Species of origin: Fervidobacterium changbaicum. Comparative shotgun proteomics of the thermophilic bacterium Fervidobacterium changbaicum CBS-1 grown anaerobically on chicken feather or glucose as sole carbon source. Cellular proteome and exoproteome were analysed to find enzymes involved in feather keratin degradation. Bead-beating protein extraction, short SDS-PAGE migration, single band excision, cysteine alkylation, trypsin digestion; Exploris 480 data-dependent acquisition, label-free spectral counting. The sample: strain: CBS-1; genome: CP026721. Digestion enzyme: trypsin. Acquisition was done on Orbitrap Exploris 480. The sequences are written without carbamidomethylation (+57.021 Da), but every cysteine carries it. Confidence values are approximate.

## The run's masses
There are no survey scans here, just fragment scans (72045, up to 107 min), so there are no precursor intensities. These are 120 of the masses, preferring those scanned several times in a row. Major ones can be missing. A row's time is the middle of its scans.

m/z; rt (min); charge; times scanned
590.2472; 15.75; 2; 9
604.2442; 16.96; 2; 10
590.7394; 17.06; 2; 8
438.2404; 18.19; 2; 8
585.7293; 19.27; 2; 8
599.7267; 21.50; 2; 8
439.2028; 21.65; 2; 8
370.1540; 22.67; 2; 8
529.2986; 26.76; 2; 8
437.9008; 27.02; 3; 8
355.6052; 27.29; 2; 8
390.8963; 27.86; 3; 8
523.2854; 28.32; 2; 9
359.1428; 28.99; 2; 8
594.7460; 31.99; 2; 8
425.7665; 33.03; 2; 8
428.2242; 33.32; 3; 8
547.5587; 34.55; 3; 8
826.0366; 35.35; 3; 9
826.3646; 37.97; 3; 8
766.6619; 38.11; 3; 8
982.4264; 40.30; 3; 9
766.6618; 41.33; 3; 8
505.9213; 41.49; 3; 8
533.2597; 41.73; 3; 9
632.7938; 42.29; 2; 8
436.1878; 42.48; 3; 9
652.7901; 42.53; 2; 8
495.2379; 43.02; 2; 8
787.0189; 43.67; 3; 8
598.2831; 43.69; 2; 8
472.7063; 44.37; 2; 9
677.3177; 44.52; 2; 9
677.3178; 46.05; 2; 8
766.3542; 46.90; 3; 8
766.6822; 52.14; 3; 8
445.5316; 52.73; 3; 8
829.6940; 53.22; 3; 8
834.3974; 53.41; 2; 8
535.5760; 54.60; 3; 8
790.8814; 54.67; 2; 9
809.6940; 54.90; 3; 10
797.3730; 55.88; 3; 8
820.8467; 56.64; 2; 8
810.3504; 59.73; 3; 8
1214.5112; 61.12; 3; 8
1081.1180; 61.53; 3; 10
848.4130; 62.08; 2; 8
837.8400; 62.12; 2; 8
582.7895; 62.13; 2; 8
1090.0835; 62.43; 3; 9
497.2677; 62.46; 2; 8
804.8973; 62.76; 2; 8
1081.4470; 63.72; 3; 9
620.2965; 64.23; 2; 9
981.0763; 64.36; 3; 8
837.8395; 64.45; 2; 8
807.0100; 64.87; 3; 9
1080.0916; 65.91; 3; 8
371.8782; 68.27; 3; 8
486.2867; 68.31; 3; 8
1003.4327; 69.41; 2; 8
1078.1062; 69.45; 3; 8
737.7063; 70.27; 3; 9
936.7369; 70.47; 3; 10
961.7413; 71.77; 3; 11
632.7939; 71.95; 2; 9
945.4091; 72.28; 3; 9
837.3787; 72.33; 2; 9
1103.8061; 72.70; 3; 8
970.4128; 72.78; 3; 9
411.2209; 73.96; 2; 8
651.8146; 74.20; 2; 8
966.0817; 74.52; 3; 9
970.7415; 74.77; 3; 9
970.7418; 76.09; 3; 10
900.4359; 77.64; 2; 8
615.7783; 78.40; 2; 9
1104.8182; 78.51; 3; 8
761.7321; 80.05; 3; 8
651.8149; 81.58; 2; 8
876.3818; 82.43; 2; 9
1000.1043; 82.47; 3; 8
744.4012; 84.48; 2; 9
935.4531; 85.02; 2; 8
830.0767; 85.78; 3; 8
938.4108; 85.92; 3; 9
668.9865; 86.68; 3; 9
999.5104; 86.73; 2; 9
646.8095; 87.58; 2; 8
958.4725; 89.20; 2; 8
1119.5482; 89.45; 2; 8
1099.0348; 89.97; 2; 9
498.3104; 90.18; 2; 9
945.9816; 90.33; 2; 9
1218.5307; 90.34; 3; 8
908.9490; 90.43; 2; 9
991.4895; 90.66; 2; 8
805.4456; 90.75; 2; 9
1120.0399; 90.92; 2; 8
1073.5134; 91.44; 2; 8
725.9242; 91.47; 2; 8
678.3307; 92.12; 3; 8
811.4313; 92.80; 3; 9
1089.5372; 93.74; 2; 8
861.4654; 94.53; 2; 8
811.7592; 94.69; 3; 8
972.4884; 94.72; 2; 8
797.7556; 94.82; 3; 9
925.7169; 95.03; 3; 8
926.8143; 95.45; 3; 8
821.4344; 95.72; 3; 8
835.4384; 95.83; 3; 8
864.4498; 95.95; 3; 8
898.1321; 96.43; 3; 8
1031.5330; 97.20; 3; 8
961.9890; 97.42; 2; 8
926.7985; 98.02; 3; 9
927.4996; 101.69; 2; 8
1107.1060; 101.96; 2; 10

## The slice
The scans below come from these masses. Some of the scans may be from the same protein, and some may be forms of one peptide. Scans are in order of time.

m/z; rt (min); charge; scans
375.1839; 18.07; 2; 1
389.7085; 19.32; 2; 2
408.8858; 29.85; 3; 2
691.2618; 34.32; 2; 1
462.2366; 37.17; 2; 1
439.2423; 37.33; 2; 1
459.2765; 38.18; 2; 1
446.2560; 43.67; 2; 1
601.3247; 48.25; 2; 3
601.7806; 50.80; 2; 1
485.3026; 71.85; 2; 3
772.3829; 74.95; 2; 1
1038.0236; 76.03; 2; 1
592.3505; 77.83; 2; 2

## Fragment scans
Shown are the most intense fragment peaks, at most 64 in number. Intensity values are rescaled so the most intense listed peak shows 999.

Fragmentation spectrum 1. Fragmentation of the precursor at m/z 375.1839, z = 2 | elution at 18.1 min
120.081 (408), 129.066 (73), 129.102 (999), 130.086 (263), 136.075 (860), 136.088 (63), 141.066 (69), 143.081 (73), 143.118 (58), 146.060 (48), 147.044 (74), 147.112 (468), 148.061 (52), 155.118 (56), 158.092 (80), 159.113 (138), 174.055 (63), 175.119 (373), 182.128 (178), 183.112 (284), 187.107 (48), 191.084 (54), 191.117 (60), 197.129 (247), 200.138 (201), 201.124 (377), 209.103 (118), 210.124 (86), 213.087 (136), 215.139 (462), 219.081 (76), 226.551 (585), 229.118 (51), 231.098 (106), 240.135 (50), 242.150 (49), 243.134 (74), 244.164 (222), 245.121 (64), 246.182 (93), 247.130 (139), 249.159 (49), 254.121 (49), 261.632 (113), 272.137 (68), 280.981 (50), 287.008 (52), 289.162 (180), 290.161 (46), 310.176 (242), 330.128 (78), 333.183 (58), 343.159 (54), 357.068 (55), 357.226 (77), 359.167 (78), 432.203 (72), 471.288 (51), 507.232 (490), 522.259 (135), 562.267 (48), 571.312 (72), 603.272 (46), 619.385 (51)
Putative peptide: unidentified

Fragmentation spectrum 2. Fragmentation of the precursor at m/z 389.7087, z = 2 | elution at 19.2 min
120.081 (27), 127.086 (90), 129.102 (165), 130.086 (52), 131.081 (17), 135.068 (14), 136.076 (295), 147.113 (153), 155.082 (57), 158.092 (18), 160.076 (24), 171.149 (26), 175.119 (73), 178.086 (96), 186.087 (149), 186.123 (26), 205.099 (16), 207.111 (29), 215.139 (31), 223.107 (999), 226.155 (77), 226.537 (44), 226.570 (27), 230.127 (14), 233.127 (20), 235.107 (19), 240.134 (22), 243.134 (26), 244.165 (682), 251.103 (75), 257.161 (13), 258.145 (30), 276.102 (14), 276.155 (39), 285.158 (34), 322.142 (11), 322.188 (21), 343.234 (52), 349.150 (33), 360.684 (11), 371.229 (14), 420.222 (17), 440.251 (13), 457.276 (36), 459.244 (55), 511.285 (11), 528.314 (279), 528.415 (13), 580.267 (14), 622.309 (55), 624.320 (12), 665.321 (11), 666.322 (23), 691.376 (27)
Putative peptide: no confident match

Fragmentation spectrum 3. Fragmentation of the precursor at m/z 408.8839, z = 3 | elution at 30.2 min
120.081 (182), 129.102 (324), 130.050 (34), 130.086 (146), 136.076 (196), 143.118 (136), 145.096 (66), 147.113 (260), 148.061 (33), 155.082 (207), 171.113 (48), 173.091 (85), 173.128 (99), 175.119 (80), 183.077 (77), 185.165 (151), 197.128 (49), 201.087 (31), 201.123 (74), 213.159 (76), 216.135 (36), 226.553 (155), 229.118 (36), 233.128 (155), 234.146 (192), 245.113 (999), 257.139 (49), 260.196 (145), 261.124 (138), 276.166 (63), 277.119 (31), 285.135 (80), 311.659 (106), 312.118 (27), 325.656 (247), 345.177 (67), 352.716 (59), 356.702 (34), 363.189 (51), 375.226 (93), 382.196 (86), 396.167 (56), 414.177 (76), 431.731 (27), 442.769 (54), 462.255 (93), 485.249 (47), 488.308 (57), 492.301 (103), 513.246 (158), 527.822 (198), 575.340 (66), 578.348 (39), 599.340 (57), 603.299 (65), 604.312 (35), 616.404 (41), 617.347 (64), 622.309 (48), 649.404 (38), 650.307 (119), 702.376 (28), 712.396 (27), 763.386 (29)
Putative peptide: HFEVHIVESK
P(correct): 99%
Close rivals: n/a
Annotation:
120.081  imm F
129.102  y1-H2O
130.086  y1-NH3
147.113  y1
173.091  y3-H2O++
216.135  y2-H2O
234.146  y2
257.139  a2
285.135  b2
325.656  b5++
345.177  y3-H2O
356.702  y6++
363.189  y3
382.196  b6++
396.167  b3-H2O
414.177  b3
431.731  b7++
462.255  y4
485.249  a4
513.246  b4
575.340  y5
622.309  a5
650.307  b5
712.396  y6
763.386  b6

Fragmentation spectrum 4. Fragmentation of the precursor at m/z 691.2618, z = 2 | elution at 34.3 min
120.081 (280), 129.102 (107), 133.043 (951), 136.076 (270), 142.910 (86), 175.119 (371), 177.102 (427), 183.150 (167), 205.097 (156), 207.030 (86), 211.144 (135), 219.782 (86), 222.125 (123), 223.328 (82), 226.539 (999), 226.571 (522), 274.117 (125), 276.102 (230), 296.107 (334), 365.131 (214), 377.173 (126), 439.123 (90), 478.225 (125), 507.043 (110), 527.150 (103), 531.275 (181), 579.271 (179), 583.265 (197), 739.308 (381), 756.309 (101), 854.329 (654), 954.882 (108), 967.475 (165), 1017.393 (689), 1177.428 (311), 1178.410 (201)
Putative peptide: GFCYDCTTSDR
P(correct): 99%
Close rivals: n/a
Annotation:
120.081  imm F
133.043  imm C(cam)
136.076  imm Y
175.119  y1
177.102  a2
205.097  b2
365.131  b3
377.173  y3
478.225  y4
579.271  y5
739.308  y6
854.329  y7
1017.393  y8
1177.428  y9

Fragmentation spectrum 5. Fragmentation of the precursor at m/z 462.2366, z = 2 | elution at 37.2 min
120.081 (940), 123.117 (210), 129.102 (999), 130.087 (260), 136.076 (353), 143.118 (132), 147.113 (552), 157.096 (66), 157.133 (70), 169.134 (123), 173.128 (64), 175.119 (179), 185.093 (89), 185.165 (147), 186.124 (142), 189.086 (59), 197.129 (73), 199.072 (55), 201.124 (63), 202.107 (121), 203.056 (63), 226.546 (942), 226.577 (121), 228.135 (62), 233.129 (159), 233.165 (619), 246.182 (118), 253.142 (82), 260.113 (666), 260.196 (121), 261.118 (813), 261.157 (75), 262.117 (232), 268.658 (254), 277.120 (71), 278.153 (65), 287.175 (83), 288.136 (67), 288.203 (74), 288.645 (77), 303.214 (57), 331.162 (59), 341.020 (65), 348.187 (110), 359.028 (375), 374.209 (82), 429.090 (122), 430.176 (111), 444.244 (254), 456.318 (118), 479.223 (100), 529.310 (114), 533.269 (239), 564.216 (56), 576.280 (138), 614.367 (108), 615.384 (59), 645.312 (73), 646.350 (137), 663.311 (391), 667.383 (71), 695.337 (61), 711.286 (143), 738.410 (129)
Putative peptide: FISPMNSK
P(correct): 99%
Close rivals: n/a
Annotation:
120.081  imm F
129.102  y1-H2O
130.087  y1-NH3
147.113  y1
233.165  a2
261.157  b2
288.645  y5++
331.162  y3-NH3
348.187  b3
430.176  internal SPMN
479.223  y4
576.280  b5
645.312  y6-H2O
663.311  y6

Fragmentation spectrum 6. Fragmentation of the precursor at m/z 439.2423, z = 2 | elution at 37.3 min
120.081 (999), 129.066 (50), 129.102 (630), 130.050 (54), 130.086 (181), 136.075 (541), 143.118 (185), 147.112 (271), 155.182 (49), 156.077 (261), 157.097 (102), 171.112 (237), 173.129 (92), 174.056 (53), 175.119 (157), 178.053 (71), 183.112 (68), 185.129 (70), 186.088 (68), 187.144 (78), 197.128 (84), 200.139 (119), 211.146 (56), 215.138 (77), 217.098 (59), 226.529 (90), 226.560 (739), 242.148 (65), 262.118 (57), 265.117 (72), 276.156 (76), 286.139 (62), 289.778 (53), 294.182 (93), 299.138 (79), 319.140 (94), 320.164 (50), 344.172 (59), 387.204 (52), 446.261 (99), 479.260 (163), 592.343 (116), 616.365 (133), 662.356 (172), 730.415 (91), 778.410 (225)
Putative peptide: VGEIGQFK
P(correct): 99%
Close rivals: n/a
Annotation:
120.081  imm F
129.102  a2
130.086  y1-NH3
147.112  y1
157.097  b2
286.139  b3
294.182  y2
479.260  y4
592.343  y5
778.410  y7

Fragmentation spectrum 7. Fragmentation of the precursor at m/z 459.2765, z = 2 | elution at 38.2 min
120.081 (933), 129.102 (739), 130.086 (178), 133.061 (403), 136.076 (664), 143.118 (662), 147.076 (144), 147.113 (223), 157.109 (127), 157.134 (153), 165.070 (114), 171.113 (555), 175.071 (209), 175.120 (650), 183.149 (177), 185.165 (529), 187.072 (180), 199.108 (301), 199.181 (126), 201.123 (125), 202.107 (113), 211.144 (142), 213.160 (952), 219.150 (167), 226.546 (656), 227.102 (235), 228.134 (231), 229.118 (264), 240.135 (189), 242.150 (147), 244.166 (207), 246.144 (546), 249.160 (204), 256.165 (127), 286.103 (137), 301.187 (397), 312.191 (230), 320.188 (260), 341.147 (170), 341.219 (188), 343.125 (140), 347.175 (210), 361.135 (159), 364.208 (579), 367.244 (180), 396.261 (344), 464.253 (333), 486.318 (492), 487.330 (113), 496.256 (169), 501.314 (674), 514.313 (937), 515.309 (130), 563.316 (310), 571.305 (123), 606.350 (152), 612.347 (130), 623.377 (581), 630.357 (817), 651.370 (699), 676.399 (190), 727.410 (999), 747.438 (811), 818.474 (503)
Putative peptide: VAAIVYGPK
P(correct): 99%
Close rivals: n/a
Annotation:
129.102  y1-H2O
130.086  y1-NH3
136.076  imm Y
143.118  a2
147.113  y1
171.113  b2
242.150  b3
244.166  y2
256.165  internal AAI
301.187  y3
464.253  y4
563.316  y5
676.399  y6
747.438  y7
818.474  y8
Likely also present: RPIFHPENLVR, 3+, precursor 459.93. Ions: y1 175.120, b3 367.244, y4 501.314, b4 514.313, y5 630.357, b5 651.370, y6 727.410

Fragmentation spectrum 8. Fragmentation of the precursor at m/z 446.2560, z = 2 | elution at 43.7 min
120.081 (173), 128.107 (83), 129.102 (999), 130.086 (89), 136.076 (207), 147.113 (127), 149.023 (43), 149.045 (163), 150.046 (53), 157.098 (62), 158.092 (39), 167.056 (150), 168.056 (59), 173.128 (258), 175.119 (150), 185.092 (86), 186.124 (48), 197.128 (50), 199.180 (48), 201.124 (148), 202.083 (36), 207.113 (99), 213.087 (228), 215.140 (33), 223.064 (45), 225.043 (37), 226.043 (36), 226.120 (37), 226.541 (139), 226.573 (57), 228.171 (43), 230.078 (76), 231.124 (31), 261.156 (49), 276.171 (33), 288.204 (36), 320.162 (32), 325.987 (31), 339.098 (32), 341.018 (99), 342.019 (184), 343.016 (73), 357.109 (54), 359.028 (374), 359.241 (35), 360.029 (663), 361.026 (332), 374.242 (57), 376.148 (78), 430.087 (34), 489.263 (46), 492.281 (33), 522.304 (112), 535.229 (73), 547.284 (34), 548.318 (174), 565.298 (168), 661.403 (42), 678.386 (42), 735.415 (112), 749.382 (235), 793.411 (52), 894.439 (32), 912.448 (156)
Putative peptide: GVNVYAIR
P(correct): 65%
Close rivals: n/a
Annotation:
129.102  a2
136.076  imm Y
157.098  b2
158.092  y1-NH3
175.119  y1
288.204  y2
359.241  y3
522.304  y4
735.415  y6

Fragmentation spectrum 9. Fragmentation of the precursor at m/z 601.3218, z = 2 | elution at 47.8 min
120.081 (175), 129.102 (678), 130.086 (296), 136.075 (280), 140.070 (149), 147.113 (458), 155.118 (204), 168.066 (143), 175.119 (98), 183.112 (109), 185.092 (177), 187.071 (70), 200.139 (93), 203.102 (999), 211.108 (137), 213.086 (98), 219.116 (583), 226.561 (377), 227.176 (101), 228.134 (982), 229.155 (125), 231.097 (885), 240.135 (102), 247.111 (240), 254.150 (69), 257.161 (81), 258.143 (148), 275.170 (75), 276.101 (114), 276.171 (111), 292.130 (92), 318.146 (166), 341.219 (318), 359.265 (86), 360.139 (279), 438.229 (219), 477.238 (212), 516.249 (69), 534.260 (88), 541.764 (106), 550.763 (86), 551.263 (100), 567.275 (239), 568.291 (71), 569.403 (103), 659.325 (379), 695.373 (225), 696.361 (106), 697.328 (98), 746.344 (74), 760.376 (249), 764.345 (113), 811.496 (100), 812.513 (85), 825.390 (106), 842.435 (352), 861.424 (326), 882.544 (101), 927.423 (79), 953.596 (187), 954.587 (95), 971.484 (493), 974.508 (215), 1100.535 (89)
Putative peptide: LNLTTPCVQR
P(correct): 99%
Close rivals: n/a
Annotation:
175.119  y1
200.139  a2
211.108  b2-NH3
228.134  b2
341.219  b3
659.325  y5
760.376  y6
861.424  y7
974.508  y8
Likely also present: M(ox)VAAGANPILVK, 2+, precursor 600.34. Ions: y1 147.113, b2 247.111, b3 318.146, y3 359.265, y5 569.403, y9 882.544

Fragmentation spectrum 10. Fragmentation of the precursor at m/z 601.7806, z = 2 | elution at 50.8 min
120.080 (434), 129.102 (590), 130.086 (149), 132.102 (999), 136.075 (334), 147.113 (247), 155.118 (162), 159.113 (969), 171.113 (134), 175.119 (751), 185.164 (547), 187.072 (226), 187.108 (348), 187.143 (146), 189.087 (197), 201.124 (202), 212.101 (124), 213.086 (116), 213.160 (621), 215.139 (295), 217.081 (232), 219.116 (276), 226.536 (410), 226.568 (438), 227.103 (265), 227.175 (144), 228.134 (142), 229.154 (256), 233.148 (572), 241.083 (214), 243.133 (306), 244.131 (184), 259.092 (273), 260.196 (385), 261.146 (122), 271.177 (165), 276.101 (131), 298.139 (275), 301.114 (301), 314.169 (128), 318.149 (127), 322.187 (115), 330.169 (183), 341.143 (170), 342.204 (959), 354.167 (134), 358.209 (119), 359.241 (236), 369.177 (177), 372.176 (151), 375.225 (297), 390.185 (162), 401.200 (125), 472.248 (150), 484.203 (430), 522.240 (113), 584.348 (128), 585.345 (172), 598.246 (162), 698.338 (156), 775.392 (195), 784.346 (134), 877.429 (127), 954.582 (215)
Putative peptide: SVGENPEAADTL
P(correct): 75%
Close rivals: n/a
Annotation:
132.102  y1
159.113  a2
187.108  b2
215.139  y2-H2O
233.148  y2
244.131  b3
298.139  internal PEA
301.114  internal GEN
330.169  y3-H2O
341.143  internal ENP
369.177  internal PEAA
401.200  y4-H2O
484.203  internal PEAAD
698.338  y7-H2O
784.346  b8

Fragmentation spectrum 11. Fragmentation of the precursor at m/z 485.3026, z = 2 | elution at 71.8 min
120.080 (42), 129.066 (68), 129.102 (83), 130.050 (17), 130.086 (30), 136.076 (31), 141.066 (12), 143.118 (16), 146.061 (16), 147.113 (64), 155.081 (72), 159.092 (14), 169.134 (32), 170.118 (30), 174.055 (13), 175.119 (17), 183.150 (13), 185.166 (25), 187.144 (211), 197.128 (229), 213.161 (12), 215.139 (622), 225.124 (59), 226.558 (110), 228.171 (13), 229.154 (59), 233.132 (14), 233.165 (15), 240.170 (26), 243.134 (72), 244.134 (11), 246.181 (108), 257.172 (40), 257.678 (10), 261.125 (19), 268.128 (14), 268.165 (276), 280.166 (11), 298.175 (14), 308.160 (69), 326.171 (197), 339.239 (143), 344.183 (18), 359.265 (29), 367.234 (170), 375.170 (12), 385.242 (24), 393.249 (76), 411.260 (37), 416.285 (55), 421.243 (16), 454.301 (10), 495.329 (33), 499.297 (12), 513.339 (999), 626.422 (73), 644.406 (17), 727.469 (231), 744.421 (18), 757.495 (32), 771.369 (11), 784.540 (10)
Putative peptide: EITIPGLVK
P(correct): 50%
Close rivals: ELTIPGLVK (50%)
These differ only by I and L, which have the same mass.
Annotation, assuming the first:
129.102  y1-H2O
130.086  y1-NH3
147.113  y1
155.081  internal PG
185.166  internal LV-CO
213.161  internal LV
215.139  a2
225.124  b2-H2O
228.171  y2-H2O
229.154  y2-NH3
243.134  b2
246.181  y2
257.172  y5++
268.165  internal IPG
326.171  b3-H2O
344.183  b3
359.265  y3
367.234  internal PGLV
416.285  y4
513.339  y5
626.422  y6
727.469  y7

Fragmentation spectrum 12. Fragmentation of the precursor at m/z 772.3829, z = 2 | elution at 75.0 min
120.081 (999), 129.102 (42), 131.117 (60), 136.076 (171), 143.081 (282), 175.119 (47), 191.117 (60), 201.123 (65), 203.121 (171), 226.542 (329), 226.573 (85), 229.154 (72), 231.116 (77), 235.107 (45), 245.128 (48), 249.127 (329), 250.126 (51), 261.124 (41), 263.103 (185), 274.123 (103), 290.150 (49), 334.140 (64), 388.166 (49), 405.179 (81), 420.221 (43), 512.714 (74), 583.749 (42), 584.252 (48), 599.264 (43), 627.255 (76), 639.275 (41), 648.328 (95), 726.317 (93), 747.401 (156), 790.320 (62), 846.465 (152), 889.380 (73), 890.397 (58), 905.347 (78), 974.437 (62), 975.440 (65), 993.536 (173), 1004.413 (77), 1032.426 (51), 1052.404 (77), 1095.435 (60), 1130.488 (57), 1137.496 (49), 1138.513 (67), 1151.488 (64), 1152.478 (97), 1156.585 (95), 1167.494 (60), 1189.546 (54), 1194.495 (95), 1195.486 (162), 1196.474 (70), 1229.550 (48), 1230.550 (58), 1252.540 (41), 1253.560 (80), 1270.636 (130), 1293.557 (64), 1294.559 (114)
Putative peptide: ICNYFVVVESSAR
P(correct): 99%
Close rivals: n/a
Annotation:
120.081  imm F
136.076  imm Y
175.119  y1
274.123  b2
388.166  b3
420.221  y4
648.328  y6
747.401  y7
846.465  y8
993.536  y9
1156.585  y10
1270.636  y11

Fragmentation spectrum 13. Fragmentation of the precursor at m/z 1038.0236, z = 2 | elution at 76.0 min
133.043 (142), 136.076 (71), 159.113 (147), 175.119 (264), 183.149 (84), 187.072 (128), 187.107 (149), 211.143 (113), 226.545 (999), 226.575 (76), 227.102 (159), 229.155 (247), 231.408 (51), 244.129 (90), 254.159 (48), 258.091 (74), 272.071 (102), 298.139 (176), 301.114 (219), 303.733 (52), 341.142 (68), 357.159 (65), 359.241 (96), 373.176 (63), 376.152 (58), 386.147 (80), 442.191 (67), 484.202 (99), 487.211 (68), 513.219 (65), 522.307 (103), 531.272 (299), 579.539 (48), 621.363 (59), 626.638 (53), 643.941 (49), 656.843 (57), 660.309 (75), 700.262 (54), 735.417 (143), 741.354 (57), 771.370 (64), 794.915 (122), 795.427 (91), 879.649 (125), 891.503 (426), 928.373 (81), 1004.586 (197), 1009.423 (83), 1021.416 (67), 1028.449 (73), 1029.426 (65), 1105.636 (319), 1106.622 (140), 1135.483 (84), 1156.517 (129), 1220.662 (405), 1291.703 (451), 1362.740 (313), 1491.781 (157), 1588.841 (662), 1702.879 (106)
Putative peptide: SVGENPEAADTLGVNVYAIR
P(correct): 99%
Close rivals: n/a
Annotation:
136.076  imm Y
159.113  a2
175.119  y1
187.072  internal GE
187.107  b2
227.102  internal PE
244.129  b3
298.139  internal PEA
301.114  internal GEN
341.142  internal ENP
359.241  y3
373.176  b4
484.202  internal PEAAD
487.211  b5
522.307  y4
621.363  y5
735.417  y6
794.915  y15++
891.503  y8
1004.586  y9
1105.636  y10
1220.662  y11
1291.703  y12
1362.740  y13
1491.781  y14
1588.841  y15
1702.879  y16

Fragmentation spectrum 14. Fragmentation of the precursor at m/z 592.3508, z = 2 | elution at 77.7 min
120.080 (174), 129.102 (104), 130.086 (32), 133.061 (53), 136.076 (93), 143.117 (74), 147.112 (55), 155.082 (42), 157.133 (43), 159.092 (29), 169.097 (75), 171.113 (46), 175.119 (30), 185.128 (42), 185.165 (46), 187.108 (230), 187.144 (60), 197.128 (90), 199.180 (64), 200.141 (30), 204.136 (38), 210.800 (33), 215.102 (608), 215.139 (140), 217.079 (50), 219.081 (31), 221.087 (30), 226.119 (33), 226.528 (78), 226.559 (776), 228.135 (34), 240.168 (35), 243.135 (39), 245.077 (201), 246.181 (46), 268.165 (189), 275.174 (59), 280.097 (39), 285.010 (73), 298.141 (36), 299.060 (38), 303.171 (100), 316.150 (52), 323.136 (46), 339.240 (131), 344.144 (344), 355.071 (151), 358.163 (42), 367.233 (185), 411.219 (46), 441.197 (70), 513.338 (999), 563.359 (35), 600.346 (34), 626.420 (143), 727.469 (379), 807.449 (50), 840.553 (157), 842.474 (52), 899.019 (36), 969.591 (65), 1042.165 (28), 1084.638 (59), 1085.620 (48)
Putative peptide: VDEITIPGLVK
P(correct): 99%
Close rivals: n/a
Annotation:
129.102  y1-H2O
130.086  y1-NH3
143.117  internal GL-CO
147.112  y1
155.082  internal PG
171.113  internal GL
187.108  a2
187.144  internal IT-CO
197.128  internal IT-H2O
215.102  b2
215.139  internal IT
217.079  internal DE-CO
243.135  internal EI
245.077  internal DE
246.181  y2
268.165  internal IPG
316.150  a3
344.144  b3
358.163  internal DEI
367.233  internal PGLV
513.338  y5
626.420  y6
727.469  y7
840.553  y8
969.591  y9

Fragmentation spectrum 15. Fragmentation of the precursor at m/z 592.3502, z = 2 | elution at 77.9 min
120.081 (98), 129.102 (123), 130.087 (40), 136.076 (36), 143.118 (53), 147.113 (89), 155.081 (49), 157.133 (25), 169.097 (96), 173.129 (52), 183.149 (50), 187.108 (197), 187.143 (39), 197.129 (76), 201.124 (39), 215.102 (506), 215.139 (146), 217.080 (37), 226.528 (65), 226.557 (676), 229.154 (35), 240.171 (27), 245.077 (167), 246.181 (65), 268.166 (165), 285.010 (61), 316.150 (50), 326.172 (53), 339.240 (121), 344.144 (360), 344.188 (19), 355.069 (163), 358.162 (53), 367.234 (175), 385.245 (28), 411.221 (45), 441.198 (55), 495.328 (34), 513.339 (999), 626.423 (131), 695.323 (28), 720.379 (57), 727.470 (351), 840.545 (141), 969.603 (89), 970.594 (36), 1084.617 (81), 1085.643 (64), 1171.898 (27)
Same precursor as scan 14 and at about the same time. Recurring here: scan 14's b2, b3, y1, y2, y5, y6, y7 and y9.
Putative peptide: VDEITIPGLVK
P(correct): 99%
Close rivals: n/a
Annotation:
129.102  y1-H2O
130.087  y1-NH3
147.113  y1
155.081  internal PG
187.108  a2
187.143  internal IT-CO
197.129  internal IT-H2O
215.102  b2
215.139  internal IT
217.080  internal DE-CO
229.154  y2-NH3
245.077  internal DE
246.181  y2
268.166  internal IPG
316.150  a3
344.144  b3
358.162  internal DEI
367.234  internal PGLV
513.339  y5
626.423  y6
727.470  y7
969.603  y9
1084.617  y10

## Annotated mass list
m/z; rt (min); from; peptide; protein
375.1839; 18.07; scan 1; unlabelled; -
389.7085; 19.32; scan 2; unlabelled; -
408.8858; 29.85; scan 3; HFEVHIVESK; Lactate utilization protein (A0AAE5XAF4)
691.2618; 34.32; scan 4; GFCYDCTTSDR; Lactate utilization protein (A0AAE5XAF4)
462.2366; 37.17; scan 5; FISPMNSK; Lactate utilization protein (A0AAE5XAF4)
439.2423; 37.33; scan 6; VGEIGQFK; ABC transporter permease (A0ABX5QTA5)
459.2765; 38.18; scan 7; VAAIVYGPK; Lactate utilization protein (A0AAE5XAF4)
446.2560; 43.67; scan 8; GVNVYAIR (uncertain); ABC transporter permease (A0ABX5QTA5), if the peptide is right
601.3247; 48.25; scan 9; LNLTTPCVQR; Lactate utilization protein (A0AAE5XAF4)
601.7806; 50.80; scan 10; SVGENPEAADTL (uncertain); ABC transporter permease (A0ABX5QTA5), if the peptide is right
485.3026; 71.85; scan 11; EITIPGLVK (I or L uncertain); ABC transporter permease (A0ABX5QTA5)
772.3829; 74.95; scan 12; ICNYFVVVESSAR; Lactate utilization protein (A0AAE5XAF4)
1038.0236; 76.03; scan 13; SVGENPEAADTLGVNVYAIR; ABC transporter permease (A0ABX5QTA5)
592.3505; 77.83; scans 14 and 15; VDEITIPGLVK; ABC transporter permease (A0ABX5QTA5)

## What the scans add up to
- Scans 3, 4, 5, 7, 9 and 12: 6 peptides of Lactate utilization protein (CBS1_01775, A0AAE5XAF4). These scans cover residues 25-34, 123-131, 155-162 and 164-197 of its 213 residues.
- Scans 6, 11, 13, 14 and 15: 4 peptides of ABC transporter permease (CBS1_08025, A0ABX5QTA5). These scans cover residues 132-142, 182-201 and 221-228 of its 319 residues. Scans 8 and 10 may belong here too.